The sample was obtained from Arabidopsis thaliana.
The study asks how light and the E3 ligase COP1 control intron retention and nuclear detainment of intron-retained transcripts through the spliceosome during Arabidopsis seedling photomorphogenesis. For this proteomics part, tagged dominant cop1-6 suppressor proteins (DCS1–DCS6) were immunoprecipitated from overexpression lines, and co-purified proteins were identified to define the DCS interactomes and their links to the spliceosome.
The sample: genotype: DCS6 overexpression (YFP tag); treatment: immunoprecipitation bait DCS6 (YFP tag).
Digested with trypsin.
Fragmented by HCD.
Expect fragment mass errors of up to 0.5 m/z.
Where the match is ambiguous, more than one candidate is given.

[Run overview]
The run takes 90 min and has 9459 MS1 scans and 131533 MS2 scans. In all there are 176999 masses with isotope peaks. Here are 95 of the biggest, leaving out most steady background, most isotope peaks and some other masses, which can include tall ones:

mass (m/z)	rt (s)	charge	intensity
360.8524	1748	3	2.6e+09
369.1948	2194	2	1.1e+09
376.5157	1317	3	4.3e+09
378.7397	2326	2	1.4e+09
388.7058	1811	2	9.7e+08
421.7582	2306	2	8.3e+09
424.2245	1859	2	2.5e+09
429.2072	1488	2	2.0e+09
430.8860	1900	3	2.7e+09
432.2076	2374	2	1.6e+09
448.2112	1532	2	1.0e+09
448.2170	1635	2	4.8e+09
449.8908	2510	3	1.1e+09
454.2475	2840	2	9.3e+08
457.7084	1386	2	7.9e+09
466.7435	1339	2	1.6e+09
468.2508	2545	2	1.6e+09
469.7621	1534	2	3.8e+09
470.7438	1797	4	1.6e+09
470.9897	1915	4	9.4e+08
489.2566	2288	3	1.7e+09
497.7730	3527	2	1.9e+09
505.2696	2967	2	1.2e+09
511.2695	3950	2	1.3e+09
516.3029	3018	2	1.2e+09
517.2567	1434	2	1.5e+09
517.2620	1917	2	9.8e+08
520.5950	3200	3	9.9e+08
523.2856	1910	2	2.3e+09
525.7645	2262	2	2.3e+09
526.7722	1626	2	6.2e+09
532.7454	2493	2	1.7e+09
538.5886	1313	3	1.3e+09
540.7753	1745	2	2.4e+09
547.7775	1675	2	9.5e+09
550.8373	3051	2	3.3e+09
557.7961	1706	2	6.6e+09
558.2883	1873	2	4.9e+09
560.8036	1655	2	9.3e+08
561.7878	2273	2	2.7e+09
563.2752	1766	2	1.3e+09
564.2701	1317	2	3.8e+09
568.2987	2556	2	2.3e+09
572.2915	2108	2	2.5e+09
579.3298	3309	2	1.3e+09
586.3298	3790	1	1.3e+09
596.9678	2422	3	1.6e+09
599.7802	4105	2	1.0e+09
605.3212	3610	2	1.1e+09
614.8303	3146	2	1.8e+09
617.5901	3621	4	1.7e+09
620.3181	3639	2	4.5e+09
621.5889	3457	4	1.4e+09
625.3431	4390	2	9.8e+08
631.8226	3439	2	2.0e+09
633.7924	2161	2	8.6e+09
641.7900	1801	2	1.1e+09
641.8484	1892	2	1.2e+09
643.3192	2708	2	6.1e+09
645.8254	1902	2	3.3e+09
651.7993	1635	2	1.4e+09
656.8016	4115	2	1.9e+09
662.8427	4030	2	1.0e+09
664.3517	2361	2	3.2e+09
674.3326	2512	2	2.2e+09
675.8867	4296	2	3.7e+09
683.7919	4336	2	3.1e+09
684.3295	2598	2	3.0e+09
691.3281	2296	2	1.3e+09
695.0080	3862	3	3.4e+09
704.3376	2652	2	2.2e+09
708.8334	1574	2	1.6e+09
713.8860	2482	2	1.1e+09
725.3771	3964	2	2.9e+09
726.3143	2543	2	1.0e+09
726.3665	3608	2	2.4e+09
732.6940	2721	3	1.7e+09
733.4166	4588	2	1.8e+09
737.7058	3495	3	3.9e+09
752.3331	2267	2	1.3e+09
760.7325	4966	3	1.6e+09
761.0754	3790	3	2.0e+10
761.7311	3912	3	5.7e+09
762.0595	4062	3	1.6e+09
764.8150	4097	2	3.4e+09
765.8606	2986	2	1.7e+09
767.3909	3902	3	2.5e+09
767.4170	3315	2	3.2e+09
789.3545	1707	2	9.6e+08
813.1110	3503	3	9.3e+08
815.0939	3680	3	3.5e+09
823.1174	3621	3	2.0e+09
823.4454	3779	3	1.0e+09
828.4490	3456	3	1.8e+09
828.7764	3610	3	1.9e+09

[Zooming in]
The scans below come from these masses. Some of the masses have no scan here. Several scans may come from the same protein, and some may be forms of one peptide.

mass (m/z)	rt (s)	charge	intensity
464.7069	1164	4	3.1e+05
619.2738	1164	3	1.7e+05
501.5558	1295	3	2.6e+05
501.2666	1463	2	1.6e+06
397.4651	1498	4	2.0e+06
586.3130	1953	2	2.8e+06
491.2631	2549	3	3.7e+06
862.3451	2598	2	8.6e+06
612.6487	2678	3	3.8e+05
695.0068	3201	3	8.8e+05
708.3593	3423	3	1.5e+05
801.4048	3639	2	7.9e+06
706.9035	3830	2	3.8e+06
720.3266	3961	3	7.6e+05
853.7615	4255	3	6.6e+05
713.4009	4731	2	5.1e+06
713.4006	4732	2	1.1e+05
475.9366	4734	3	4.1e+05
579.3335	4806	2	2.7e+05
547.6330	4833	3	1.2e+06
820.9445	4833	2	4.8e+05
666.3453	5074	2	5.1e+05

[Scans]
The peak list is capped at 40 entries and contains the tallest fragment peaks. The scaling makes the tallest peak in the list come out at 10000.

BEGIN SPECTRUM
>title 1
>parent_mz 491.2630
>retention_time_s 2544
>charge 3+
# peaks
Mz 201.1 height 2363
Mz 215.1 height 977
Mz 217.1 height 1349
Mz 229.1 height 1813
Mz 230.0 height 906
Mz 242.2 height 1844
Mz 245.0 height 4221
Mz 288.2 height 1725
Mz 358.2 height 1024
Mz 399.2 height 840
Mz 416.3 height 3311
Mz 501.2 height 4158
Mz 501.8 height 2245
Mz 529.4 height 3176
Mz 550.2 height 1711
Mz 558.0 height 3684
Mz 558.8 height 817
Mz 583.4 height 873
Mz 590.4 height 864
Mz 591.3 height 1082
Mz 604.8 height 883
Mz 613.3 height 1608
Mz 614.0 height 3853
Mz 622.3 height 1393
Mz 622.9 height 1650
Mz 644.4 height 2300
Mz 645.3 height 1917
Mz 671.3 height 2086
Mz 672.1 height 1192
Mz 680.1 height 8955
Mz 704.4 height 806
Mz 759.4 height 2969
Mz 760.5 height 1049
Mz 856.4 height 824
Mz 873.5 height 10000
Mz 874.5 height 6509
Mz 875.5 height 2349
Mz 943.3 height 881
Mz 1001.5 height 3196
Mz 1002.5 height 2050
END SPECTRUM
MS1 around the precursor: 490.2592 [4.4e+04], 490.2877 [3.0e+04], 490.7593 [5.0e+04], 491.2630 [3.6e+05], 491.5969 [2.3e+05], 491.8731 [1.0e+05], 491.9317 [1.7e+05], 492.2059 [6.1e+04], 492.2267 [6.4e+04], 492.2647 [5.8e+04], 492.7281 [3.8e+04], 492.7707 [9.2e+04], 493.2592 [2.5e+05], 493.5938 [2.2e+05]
Annotated peaks:
201.1  a2
229.1  b2
288.2  y2
358.2  b3
416.3  y3
501.2  y8 2+
529.4  y4
558.0  y9 2+
613.3  y10-H2O 2+
622.3  y10 2+
644.4  y5
680.1  y11 2+
759.4  y6
760.5  y6 13C
856.4  y7-NH3
873.5  y7
874.5  y7 13C
943.3  b8
1001.5  y8
1002.5  y8 13C
Top hit: IDELKNDDIQLR
ID confidence: 0.99

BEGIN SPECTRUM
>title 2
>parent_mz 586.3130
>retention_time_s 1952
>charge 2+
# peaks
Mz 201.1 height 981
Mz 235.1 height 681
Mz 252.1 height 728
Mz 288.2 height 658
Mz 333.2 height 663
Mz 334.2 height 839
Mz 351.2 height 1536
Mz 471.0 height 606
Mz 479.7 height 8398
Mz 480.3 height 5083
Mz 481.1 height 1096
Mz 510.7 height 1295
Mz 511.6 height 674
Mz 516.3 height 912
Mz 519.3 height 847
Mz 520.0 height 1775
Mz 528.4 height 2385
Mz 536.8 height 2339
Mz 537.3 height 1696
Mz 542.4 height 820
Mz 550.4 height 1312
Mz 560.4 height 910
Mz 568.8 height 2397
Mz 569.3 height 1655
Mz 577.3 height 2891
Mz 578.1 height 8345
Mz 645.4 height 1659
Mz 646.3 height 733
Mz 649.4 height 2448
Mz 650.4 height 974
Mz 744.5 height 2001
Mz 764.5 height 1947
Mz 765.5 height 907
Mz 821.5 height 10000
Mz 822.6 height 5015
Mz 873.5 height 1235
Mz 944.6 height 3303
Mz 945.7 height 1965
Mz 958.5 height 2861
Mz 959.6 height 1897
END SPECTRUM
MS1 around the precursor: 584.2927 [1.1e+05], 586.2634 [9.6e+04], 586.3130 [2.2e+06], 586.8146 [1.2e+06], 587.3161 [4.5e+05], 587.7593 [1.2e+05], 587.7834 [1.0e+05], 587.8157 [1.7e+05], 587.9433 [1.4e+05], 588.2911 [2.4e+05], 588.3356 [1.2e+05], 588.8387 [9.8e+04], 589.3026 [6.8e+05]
Annotated peaks:
288.2  y2
333.2  b3-H2O
334.2  b3-NH3
351.2  b3
471.0  y8-H2O 2+
479.7  y8 2+
536.8  y9 2+
550.4  y4
577.3  prec-H2O 2+
649.4  y5
650.4  y5 13C
764.5  y6
765.5  y6 13C
821.5  y7
822.6  y7 13C
958.5  y8
959.6  y8 13C
Top hit: VNHGDVYVIR
ID confidence: 0.99

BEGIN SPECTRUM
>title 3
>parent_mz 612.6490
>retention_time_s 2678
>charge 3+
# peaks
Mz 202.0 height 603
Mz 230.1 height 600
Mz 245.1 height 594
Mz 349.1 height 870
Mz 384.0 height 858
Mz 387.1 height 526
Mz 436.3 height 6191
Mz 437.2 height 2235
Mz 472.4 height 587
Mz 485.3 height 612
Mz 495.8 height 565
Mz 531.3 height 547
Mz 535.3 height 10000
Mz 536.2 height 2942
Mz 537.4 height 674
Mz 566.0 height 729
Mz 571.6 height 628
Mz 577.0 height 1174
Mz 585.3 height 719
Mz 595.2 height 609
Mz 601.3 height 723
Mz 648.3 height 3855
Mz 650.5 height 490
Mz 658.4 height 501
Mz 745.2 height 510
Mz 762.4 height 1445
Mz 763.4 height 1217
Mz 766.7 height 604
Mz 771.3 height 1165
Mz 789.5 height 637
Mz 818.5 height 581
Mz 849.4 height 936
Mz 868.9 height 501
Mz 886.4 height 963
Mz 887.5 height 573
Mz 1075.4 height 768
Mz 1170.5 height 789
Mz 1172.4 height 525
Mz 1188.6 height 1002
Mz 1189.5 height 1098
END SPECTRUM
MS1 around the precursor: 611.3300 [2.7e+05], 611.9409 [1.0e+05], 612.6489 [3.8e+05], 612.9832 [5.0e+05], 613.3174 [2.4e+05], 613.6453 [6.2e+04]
Annotated peaks:
202.0  a2
230.1  b2
245.1  y2-NH3
349.1  y3
436.3  y4
437.2  y4 13C
472.4  b4
485.3  b9-H2O 2+
535.3  y5
536.2  y5 13C
595.2  b11 2+
601.3  b5
648.3  y6
658.4  b6
762.4  y7
771.3  b7
849.4  y8
886.4  b8
887.5  b8 13C
1170.5  b11-H2O
1188.6  b11
Top hit: TKELEGIDTSNIVSSSR
ID confidence: 0.99

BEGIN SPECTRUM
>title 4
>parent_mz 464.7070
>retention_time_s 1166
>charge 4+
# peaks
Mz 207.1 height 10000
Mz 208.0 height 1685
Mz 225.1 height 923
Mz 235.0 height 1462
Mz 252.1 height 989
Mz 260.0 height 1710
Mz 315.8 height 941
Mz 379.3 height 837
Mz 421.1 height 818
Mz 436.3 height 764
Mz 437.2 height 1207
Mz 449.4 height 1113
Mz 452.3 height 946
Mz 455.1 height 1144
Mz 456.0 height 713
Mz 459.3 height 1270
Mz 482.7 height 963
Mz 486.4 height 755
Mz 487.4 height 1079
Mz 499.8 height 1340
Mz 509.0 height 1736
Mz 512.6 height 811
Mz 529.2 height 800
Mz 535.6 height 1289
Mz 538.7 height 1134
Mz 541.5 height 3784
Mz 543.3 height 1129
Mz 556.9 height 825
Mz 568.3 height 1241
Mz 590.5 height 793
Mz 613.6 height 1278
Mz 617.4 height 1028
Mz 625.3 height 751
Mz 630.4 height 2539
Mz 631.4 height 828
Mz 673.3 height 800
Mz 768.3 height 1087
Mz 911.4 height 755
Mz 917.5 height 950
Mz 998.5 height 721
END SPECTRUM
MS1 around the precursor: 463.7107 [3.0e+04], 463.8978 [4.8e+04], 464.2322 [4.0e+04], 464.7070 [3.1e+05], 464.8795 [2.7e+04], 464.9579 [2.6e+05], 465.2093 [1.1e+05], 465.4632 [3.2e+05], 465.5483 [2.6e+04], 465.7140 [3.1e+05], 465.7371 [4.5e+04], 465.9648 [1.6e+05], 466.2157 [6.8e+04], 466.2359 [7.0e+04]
Annotated peaks:
207.1  a2
235.0  b2
315.8  y6 2+
379.3  b4
455.1  y13 3+
486.4  y4
499.8  y10 2+
512.6  y15 3+
541.5  y16 3+
543.3  y5
568.3  y11 2+
590.5  y17 3+
625.3  y12 2+
630.4  y6
631.4  y6 13C
768.3  y15 2+
911.4  y9
998.5  y10
Top hit: SFSGDLNHSGSHSGSHSR
ID confidence: 0.99

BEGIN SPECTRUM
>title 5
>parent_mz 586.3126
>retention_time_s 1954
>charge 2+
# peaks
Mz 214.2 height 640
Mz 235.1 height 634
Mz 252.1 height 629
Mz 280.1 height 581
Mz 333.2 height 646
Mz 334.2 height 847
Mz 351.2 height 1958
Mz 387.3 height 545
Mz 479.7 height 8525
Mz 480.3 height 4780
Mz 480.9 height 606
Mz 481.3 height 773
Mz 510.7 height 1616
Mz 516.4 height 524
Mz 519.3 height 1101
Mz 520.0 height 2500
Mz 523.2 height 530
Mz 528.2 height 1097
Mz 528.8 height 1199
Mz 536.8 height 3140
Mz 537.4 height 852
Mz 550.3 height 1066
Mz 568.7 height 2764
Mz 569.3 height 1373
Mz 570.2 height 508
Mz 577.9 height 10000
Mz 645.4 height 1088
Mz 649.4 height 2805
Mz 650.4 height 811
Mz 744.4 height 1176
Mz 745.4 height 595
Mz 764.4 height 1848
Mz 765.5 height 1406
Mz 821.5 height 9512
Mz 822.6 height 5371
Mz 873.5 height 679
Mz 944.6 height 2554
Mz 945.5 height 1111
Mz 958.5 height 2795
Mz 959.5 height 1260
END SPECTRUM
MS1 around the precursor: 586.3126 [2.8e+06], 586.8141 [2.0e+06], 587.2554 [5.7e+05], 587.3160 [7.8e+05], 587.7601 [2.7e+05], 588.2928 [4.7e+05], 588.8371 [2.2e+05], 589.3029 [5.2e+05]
Same precursor as scan 2 and at about the same time. The peaks in common include that scan's b3, y4, y5, y6, y7, y8, y8 2+ and y9 2+.
Annotated peaks:
214.2  b2
333.2  b3-H2O
334.2  b3-NH3
351.2  b3
387.3  y3
479.7  y8 2+
523.2  b5
536.8  y9 2+
550.3  y4
649.4  y5
650.4  y5 13C
764.4  y6
821.5  y7
822.6  y7 13C
958.5  y8
959.5  y8 13C
Top hit: VNHGDVYVIR
ID confidence: 0.99

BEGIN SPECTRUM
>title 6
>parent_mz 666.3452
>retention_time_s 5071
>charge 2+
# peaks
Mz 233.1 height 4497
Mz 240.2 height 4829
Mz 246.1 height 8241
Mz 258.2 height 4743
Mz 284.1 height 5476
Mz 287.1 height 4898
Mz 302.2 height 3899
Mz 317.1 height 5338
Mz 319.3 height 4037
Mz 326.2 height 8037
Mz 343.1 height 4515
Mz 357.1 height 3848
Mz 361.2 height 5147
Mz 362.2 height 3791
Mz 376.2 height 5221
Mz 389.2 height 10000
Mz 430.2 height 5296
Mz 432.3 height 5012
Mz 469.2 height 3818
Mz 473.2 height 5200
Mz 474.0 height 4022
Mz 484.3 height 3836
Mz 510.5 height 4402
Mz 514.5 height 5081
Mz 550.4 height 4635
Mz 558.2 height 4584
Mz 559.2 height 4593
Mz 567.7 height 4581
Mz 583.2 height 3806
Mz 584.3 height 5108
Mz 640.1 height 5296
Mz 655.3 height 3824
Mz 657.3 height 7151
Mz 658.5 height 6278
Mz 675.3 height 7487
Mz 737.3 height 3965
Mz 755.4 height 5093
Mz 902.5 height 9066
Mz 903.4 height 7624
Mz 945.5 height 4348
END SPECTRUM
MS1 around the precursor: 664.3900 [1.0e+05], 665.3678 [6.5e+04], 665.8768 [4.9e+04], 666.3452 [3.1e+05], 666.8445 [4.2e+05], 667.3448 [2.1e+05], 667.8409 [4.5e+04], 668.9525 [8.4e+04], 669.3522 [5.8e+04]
Annotated peaks:
246.1  y3
284.1  b3-H2O
302.2  b3
317.1  y4
430.2  b4 or y5
657.3  prec-H2O 2+
755.4  b7
902.5  y9
Top hit: ATEQPLDFLAGGL
ID confidence: 0.99

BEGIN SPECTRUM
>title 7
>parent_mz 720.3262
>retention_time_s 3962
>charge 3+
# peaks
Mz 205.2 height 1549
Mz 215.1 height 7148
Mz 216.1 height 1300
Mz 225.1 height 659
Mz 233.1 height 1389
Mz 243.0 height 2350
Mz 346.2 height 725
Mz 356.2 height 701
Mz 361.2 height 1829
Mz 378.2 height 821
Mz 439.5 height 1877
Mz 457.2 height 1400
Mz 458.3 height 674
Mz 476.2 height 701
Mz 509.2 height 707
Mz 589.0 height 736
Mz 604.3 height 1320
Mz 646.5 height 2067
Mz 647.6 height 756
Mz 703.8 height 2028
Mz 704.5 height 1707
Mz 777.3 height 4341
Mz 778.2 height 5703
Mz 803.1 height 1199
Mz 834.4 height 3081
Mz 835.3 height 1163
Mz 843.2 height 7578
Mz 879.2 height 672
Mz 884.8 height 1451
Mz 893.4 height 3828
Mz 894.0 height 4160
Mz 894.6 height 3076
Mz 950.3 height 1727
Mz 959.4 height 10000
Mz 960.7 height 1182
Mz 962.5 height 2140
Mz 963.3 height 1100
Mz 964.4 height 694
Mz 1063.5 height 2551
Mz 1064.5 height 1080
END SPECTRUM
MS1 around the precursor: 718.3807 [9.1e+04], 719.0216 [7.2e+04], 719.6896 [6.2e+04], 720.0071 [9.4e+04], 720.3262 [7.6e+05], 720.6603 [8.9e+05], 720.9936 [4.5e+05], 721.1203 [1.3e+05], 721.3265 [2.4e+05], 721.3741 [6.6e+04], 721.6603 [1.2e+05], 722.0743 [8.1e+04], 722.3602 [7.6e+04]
Annotated peaks:
215.1  a2
225.1  b2-H2O
243.0  b2
346.2  a3
356.2  b3-H2O
361.2  y3
457.2  b4-H2O
476.2  y4
589.0  y10 2+
604.3  y5
646.5  y11 2+
703.8  y12 2+
777.3  y13 2+
778.2  b13 2+
834.4  y7
835.3  y7 13C
843.2  y14 2+
893.4  y15 2+
959.4  y16 2+
962.5  y8
1063.5  y9
1064.5  y9 13C
Top hit: EIMTMFDDLTKDDQDSVR
ID confidence: 0.99

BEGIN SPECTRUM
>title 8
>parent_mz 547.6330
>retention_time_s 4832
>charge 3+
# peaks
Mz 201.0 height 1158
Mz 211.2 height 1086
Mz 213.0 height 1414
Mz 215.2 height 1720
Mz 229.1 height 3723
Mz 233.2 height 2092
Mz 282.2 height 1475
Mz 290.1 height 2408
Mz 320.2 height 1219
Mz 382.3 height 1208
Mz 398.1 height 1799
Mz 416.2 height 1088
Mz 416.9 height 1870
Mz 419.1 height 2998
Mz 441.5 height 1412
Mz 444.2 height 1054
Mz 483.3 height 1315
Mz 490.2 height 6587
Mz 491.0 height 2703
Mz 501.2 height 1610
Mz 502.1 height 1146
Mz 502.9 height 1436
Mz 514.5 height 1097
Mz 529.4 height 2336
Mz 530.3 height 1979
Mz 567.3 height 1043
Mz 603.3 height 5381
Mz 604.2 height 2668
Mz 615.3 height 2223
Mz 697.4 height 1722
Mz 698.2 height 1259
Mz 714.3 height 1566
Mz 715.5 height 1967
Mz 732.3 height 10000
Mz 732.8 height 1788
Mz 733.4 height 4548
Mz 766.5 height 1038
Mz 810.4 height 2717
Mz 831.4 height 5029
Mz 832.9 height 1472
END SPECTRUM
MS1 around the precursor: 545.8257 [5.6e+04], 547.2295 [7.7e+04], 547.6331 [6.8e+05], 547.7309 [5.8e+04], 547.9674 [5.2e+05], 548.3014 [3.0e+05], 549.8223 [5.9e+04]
Annotated peaks:
290.1  y2
416.2  b4 or y7 2+
419.1  y3
490.2  y4
491.0  y4 13C
529.4  b5
567.3  b11-H2O 2+
603.3  y5
604.2  y5 13C
697.4  b7
714.3  y6-H2O
732.3  y6
810.4  b8
831.4  y7
Top hit: SQSLLPAIVELAEDR
ID confidence: 0.99

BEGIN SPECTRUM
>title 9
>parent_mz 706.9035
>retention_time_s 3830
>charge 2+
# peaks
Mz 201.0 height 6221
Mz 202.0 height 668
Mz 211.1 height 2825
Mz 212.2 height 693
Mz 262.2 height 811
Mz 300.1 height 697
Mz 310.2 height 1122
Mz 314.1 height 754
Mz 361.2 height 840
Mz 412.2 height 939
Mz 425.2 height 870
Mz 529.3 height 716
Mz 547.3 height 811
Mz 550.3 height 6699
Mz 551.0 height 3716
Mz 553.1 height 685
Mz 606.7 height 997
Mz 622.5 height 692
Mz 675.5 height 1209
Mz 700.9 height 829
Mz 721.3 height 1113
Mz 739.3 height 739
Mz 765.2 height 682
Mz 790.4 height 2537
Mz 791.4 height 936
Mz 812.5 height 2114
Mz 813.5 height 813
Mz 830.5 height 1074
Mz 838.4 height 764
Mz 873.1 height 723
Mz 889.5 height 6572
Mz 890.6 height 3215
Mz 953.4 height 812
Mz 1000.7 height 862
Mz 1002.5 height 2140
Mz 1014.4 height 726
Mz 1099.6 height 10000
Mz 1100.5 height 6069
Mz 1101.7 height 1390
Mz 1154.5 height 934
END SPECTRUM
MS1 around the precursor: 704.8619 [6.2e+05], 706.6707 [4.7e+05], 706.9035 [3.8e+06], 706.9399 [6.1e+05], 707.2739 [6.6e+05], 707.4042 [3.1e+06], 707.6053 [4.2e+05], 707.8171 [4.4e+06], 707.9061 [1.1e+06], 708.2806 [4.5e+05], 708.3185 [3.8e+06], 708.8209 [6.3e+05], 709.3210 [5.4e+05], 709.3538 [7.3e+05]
Annotated peaks:
201.0  b2
262.2  y2
314.1  b3
361.2  y3
529.3  y5-H2O
547.3  y5
550.3  y10 2+
606.7  y11 2+
675.5  y6
790.4  y7
791.4  y7 13C
889.5  y8
890.6  y8 13C
953.4  b9
1002.5  y9
1099.6  y10
1100.5  y10 13C
Top hit: SLIPIVDQSVVDK
ID confidence: 0.99

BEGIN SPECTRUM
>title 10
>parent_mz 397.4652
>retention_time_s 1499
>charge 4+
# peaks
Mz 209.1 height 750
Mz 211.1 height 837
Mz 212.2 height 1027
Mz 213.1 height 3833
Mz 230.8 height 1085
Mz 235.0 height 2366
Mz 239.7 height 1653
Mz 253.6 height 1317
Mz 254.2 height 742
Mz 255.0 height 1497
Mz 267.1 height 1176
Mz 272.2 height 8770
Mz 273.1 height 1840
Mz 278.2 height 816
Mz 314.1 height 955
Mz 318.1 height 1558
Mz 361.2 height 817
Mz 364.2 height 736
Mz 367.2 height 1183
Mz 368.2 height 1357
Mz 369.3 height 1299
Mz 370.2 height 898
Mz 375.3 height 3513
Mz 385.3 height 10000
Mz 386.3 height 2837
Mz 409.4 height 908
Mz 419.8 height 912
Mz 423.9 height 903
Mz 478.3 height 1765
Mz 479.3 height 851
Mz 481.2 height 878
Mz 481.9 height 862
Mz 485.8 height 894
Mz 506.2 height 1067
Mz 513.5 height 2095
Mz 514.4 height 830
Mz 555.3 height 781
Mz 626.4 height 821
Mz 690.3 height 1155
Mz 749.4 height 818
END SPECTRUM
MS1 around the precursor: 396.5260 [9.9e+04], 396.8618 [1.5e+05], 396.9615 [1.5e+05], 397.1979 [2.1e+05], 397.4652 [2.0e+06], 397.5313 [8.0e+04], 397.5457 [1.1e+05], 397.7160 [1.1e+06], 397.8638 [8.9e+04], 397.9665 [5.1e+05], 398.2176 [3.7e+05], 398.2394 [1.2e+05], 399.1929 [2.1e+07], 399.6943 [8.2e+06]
Annotated peaks:
254.2  b2-H2O
272.2  b2
368.2  y3-NH3
375.3  b6 2+
385.3  y3
386.3  y3 13C
419.8  y7 2+
423.9  b7 2+
481.2  b8 2+
506.2  b4
513.5  y4
514.4  y4 13C
626.4  y5
749.4  b6
Top hit: RDPHENPDIKPIR
ID confidence: 0.99

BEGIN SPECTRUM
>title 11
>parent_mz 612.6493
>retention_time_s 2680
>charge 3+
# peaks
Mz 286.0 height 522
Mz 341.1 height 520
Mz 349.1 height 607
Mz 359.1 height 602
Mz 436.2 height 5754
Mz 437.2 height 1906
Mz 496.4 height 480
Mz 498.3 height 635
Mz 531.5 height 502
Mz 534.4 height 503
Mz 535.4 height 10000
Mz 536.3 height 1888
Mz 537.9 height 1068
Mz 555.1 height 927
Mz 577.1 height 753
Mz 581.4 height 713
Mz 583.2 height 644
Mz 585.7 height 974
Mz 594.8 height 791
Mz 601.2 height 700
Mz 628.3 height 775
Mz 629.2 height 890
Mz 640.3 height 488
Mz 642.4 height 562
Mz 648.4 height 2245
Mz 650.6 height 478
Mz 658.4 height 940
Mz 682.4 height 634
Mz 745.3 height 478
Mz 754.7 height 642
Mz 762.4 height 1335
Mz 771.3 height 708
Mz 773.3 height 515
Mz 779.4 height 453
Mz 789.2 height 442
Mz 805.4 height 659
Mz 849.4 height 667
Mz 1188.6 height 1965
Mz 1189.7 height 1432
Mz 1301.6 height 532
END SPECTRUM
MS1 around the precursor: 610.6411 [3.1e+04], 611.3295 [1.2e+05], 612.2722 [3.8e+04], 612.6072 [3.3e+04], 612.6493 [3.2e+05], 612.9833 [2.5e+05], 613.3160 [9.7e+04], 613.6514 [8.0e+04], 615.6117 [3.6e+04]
Same precursor as scan 3 and at about the same time. The peaks in common include that scan's b11, b11 2+, y3, y4, y5, y6, y7 and y8.
Annotated peaks:
349.1  y3
359.1  b3
436.2  y4
437.2  y4 13C
535.4  y5
536.3  y5 13C
537.9  b10 2+
583.2  b5-H2O
585.7  b11-H2O 2+
594.8  b11 2+
601.2  b5
640.3  b6-H2O
642.4  b12-H2O 2+
648.4  y6
658.4  b6
762.4  y7
771.3  b7
849.4  y8
1188.6  b11
1189.7  b11 13C
1301.6  b12
Top hit: TKELEGIDTSNIVSSSR
ID confidence: 0.99

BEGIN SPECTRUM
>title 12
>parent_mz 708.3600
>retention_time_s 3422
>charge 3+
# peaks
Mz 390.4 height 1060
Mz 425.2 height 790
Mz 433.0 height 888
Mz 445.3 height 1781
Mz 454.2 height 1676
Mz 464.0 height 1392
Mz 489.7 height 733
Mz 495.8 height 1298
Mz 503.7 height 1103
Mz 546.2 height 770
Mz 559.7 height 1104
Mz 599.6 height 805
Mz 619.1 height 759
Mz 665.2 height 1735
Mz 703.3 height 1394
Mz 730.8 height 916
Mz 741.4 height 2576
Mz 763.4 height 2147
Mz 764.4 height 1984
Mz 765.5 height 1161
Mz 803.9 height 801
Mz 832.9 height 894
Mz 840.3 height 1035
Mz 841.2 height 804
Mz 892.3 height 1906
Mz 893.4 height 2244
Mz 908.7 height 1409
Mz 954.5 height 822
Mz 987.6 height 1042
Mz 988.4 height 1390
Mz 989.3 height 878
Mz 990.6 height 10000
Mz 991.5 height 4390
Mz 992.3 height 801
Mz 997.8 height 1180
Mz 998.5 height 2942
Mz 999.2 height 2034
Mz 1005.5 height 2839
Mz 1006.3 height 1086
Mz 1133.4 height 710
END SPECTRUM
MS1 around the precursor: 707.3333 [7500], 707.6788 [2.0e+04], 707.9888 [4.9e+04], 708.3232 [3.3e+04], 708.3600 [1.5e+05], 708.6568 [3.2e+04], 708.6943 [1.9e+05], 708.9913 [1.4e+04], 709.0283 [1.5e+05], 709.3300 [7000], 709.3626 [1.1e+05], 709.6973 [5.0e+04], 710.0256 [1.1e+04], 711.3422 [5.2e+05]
Annotated peaks:
454.2  b12 3+ or y11 3+
495.8  y8 2+
503.7  b9 2+
559.7  y9 2+
665.2  y5
730.8  y12 2+
763.4  b7
803.9  y13 2+
832.9  y14 2+
892.3  b8
893.4  y7
908.7  b16-H2O 2+
954.5  y16 2+
990.6  y8
991.5  y8 13C
1005.5  b9
1006.3  b9 13C
1133.4  b10
Top hit: KSDEGFVELKPEVVEFDR
ID confidence: 0.99

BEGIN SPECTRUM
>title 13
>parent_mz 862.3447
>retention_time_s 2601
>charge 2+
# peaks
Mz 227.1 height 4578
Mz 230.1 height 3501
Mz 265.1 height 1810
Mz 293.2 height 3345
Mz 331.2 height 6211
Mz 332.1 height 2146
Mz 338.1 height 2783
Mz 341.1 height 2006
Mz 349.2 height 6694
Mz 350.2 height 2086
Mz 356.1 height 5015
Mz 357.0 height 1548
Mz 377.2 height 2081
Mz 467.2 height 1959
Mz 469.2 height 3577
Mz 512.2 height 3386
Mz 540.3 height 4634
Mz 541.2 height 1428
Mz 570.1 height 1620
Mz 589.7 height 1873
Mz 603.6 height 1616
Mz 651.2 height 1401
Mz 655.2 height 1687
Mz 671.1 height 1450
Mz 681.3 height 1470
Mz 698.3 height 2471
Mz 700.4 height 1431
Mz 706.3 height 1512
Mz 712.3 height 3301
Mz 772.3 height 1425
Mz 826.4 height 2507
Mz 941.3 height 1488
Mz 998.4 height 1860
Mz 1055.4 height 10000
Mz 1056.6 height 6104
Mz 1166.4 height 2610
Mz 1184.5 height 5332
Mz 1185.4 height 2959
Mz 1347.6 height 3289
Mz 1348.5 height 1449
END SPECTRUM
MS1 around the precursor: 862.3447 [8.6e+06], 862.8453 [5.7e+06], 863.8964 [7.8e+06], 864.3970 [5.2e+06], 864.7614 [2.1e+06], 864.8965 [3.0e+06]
Annotated peaks:
227.1  y2
230.1  b3
338.1  y3-H2O
349.2  a4
356.1  y3
357.0  y3 13C
377.2  b4
469.2  y4
540.3  y5
541.2  y5 13C
651.2  b6-H2O
655.2  y6
698.3  a7
712.3  y7
826.4  y8
941.3  y9
998.4  y10
1055.4  y11
1056.6  y11 13C
1166.4  b12-H2O
1184.5  y12
1185.4  y12 13C
1347.6  y13
1348.5  y13 13C
Top hit: GDGFYEGGDNGDAIEAH
ID confidence: 0.99

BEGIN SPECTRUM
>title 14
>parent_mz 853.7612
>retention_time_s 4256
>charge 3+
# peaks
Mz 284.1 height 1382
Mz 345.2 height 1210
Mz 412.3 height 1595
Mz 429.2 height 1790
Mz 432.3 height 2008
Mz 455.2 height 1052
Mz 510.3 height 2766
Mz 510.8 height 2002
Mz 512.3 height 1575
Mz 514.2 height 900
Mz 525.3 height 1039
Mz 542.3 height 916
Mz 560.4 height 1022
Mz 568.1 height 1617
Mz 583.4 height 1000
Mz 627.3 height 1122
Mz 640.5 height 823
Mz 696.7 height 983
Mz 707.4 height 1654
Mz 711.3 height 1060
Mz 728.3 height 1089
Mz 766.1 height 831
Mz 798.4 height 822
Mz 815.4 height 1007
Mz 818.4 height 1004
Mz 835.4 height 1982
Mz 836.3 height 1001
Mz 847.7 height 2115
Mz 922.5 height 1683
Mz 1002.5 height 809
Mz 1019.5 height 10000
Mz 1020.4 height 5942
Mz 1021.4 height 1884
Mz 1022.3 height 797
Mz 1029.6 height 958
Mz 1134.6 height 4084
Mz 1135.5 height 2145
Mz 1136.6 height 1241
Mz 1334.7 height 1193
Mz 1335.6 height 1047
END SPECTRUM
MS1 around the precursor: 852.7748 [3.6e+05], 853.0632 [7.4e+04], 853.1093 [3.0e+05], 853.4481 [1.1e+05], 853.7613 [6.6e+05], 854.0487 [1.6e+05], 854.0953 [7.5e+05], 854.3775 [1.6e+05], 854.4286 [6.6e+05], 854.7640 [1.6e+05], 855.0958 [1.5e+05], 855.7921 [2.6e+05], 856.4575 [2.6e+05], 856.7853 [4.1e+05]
Annotated peaks:
412.3  b5-NH3
429.2  b5
432.3  y4
510.3  y9 2+
514.2  a6
525.3  b6-NH3
542.3  b6
560.4  y5
707.4  y6
711.3  b8-NH3
728.3  b8
766.1  y14 2+
798.4  b9-NH3
815.4  b9
818.4  y7-NH3
835.4  y7
836.3  y7 13C
847.7  prec-H2O 3+
922.5  y8
1002.5  y9-NH3
1019.5  y9
1020.4  y9 13C
1029.6  b11
1134.6  y10
1135.5  y10 13C
1334.7  y12
1335.6  y12 13C
Top hit: GASNVLDASVDPVSIDPSQFQGSLR
ID confidence: 0.99

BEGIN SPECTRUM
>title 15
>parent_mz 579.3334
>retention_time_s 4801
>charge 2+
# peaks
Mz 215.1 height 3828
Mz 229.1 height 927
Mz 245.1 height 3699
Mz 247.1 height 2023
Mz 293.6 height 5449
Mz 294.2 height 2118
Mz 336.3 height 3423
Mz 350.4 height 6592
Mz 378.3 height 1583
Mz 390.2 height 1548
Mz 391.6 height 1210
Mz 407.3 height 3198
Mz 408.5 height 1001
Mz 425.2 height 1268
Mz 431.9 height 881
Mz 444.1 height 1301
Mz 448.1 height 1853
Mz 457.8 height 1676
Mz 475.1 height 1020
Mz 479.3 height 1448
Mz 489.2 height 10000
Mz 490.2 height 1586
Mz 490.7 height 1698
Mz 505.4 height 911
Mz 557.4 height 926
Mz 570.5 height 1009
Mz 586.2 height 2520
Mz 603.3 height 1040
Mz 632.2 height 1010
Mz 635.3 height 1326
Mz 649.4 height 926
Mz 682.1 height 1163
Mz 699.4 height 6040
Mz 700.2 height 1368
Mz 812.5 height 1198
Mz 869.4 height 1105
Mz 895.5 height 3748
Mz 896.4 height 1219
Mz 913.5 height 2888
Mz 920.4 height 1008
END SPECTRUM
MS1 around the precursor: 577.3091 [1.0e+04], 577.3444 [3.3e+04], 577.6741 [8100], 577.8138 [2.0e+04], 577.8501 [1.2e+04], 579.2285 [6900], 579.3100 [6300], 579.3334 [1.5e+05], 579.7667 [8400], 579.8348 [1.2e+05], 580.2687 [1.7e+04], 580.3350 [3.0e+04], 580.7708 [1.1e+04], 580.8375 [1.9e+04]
Annotated peaks:
229.1  b2-H2O
245.1  y2
247.1  b2
489.2  b5
490.2  b5 13C
570.5  prec-H2O 2+
586.2  b6
699.4  b7
700.2  b7 13C
812.5  b8
895.5  b9-H2O
913.5  b9
Top hit: VM[+15.9949]GGQPLLTLI
ID confidence: 0.99

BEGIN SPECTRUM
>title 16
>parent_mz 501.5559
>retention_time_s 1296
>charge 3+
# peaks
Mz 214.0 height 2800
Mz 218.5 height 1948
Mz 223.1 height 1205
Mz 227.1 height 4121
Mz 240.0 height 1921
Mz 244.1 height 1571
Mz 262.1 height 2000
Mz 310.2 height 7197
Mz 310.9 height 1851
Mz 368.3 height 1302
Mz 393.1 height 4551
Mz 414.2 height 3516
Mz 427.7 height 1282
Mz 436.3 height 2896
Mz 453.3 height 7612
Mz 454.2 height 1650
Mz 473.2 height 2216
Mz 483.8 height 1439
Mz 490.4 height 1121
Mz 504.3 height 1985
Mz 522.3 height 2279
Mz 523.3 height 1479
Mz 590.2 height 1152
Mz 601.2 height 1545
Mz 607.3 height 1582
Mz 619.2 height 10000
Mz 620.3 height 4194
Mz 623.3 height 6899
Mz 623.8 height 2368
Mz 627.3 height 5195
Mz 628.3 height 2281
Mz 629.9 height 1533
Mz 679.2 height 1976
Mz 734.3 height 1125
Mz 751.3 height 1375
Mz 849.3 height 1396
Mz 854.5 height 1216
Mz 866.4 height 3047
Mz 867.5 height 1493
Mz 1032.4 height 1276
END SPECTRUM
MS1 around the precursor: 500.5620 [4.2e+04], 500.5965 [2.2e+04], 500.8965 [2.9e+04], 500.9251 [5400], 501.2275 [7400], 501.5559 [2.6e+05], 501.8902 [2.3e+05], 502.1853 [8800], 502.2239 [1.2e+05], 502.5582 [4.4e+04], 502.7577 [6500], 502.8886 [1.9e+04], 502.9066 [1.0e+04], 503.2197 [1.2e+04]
Annotated peaks:
240.0  b2-H2O
244.1  y2-H2O
262.1  y2
310.2  y5 2+
393.1  y3
453.3  b4-H2O
454.2  b4-H2O 13C
504.3  y4-H2O
522.3  y4
601.2  y5-H2O
607.3  b6-H2O
619.2  y5
620.3  y5 13C
623.3  y12 2+
734.3  y6
751.3  b8-H2O
866.4  b9-H2O
867.5  b9-H2O 13C
1032.4  y10
Top hit: EQGRPGSGDPEMDK
ID confidence: 0.99

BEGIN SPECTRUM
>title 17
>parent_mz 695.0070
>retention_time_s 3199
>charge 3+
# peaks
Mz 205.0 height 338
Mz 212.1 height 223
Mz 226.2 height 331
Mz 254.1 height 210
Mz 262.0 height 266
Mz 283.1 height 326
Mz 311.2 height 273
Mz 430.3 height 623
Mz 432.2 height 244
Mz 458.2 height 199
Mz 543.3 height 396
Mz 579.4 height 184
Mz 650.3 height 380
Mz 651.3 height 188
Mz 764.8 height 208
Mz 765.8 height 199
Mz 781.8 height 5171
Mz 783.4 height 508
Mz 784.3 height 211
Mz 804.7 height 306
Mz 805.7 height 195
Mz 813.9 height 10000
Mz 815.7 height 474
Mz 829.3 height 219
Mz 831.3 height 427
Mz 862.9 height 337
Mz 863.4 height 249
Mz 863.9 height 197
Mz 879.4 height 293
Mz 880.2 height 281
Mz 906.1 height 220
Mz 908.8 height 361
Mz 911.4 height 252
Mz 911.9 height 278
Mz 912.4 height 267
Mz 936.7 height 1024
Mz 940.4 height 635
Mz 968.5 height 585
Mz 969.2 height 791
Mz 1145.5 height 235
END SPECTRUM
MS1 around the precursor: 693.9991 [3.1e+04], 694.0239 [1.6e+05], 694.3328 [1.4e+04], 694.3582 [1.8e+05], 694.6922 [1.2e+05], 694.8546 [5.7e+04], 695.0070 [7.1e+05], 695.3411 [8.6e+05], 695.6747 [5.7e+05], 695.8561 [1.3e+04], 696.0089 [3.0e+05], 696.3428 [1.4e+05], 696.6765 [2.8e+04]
Annotated peaks:
205.0  b2
262.0  b3
432.2  y4
458.2  b5
579.4  y5
650.3  y6
651.3  y6 13C
764.8  y13 2+
813.9  y14 2+
862.9  y15 2+
911.4  y16 2+
912.4  y8
968.5  y18 2+
Top hit: FGGPVPYRPAEDM[+15.9949]AFSVAR
ID confidence: 0.99

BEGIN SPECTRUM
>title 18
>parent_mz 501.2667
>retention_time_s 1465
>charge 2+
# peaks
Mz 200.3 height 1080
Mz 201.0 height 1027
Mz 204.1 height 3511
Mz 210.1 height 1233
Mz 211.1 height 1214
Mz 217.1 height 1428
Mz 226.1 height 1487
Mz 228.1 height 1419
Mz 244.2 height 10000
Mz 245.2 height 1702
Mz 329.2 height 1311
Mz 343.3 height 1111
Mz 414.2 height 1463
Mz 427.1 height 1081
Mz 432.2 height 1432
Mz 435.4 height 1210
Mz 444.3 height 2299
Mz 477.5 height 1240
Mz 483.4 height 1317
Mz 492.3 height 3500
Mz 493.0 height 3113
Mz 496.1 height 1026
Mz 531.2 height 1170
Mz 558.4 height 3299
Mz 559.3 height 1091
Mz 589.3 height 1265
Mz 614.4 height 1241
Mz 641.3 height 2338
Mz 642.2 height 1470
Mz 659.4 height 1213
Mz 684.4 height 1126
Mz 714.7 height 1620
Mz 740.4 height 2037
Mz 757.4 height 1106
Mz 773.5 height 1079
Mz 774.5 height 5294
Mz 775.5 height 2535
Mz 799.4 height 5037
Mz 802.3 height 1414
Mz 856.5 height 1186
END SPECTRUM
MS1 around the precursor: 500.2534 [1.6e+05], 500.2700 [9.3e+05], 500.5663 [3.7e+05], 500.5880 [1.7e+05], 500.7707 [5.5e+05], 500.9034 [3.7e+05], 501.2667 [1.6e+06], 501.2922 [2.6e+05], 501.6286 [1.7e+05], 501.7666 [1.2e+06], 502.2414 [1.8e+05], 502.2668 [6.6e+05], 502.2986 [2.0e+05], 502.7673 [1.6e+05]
Annotated peaks:
210.1  b2-H2O
226.1  y2-H2O
228.1  b2
244.2  y2
343.3  y3
444.3  b4
492.3  prec-H2O 2+
531.2  b5
558.4  y5
559.3  y5 13C
641.3  b6-H2O
659.4  b6
740.4  b7-H2O
757.4  y7-NH3
774.5  y7
775.5  y7 13C
856.5  y8-NH3
Top hit: QVSESQVPK
ID confidence: 0.99

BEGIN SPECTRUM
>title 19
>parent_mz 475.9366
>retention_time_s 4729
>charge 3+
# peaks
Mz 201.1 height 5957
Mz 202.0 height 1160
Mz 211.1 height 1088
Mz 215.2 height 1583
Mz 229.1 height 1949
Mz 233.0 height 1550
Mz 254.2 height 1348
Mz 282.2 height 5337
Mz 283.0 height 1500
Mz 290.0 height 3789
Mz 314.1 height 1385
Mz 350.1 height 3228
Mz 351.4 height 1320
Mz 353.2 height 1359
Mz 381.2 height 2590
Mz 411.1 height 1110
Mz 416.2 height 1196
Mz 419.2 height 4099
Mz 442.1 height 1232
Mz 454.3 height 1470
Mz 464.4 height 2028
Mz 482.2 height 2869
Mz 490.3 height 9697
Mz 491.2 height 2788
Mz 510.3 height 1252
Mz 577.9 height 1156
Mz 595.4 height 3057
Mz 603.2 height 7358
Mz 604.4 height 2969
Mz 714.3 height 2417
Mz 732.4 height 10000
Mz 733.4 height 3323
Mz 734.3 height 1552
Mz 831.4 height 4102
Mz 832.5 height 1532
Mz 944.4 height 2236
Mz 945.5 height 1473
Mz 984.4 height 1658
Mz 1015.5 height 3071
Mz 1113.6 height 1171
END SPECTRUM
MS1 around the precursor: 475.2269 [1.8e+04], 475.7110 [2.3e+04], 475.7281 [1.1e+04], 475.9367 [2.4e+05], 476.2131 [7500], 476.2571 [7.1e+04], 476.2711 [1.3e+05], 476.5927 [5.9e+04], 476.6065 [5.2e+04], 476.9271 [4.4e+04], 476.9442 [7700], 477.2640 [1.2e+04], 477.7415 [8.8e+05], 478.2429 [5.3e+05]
Against scan 8, the neutral mass is about 215.09 Da lighter. Shared peaks include that scan's y2, y3, y4, y5, y6 and y7. Moved by the same mass: scan 8's b5 to 314.1 (b3 here), b7 to 482.2 (b5 here), b8 to 595.4 (b6 here).
Annotated peaks:
201.1  b2
290.0  y2
314.1  b3
411.1  b4
416.2  y7 2+
419.2  y3
454.3  a5
482.2  b5
490.3  y4
491.2  y4 13C
595.4  b6
603.2  y5
604.4  y5 13C
714.3  y6-H2O
732.4  y6
733.4  y6 13C
831.4  y7
832.5  y7 13C
944.4  y8
945.5  y8 13C
1015.5  y9
Top hit: SLLPAIVELAEDR
ID confidence: 0.99

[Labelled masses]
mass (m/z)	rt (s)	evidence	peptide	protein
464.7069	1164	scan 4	SFSGDLNHSGSHSGSHSR	ENHANCED DISEASE RESISTANCE protein (DUF1336) (F4JYC1)
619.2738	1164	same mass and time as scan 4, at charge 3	SFSGDLNHSGSHSGSHSR	ENHANCED DISEASE RESISTANCE protein (DUF1336) (F4JYC1)
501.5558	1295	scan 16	EQGRPGSGDPEMDK	tRNA pseudouridine(55) synthase (Q9LY83)
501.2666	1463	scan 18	QVSESQVPK	TGH
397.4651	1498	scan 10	RDPHENPDIKPIR	ENHANCED DISEASE RESISTANCE protein (DUF1336) (F4JYC1)
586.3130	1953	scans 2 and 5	VNHGDVYVIR	ENHANCED DISEASE RESISTANCE protein (DUF1336) (F4JYC1)
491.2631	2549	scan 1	IDELKNDDIQLR	PP2AA1 (or a close relative)
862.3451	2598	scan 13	GDGFYEGGDNGDAIEAH	ENHANCED DISEASE RESISTANCE protein (DUF1336) (F4JYC1)
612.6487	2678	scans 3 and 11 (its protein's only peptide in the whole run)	TKELEGIDTSNIVSSSR	hypothetical protein (A0A7G2EVP2) (rests on one peptide)
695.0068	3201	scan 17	FGGPVPYRPAEDM[+15.9949]AFSVAR	BGAL1
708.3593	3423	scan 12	KSDEGFVELKPEVVEFDR	tRNA pseudouridine(55) synthase (Q9LY83)
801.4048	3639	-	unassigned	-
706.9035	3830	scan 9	SLIPIVDQSVVDK	PP2AA1
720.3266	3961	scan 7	EIMTMFDDLTKDDQDSVR	PP2AA1
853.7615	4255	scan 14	GASNVLDASVDPVSIDPSQFQGSLR	ENHANCED DISEASE RESISTANCE protein (DUF1336) (F4JYC1)
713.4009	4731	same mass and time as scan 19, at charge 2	SLLPAIVELAEDR	PP2AA1 (or a close relative)
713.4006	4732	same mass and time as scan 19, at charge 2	SLLPAIVELAEDR	PP2AA1 (or a close relative)
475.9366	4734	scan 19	SLLPAIVELAEDR	PP2AA1 (or a close relative)
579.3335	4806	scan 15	VM[+15.9949]GGQPLLTLI	ENHANCED DISEASE RESISTANCE protein (DUF1336) (F4JYC1)
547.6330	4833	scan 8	SQSLLPAIVELAEDR	PP2AA1 (or a close relative)
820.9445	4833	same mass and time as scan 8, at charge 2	SQSLLPAIVELAEDR	PP2AA1 (or a close relative)
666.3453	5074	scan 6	ATEQPLDFLAGGL	TGH

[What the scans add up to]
- Scans 1, 7, 8, 9 and 19: 5 peptides of Serine/threonine-protein phosphatase 2A 65 kDa regulatory subunit A alpha isoform (PP2AA1, Q38845). These scans cover residues 15-26, 202-219, 395-409 and 540-552 of its 588 residues. 3 of the peptides could also come from a close relative.
- Scans 2, 4, 5, 10, 13, 14 and 15: 6 peptides of ENHANCED DISEASE RESISTANCE protein (DUF1336) (At5g35180, F4JYC1). These scans cover residues 28-45, 94-106, 124-133, 230-246, 561-585 and 618-628 of its 811 residues.
- Scans 6 and 18: 2 peptides of G patch domain-containing protein TGH (TGH, Q8GXN9). These scans cover residues 597-609 and 688-696 of its 930 residues.
- Scans 12 and 16: 2 peptides of tRNA pseudouridine(55) synthase (F18O22_250, Q9LY83). These scans cover residues 103-116 and 142-159 of its 540 residues.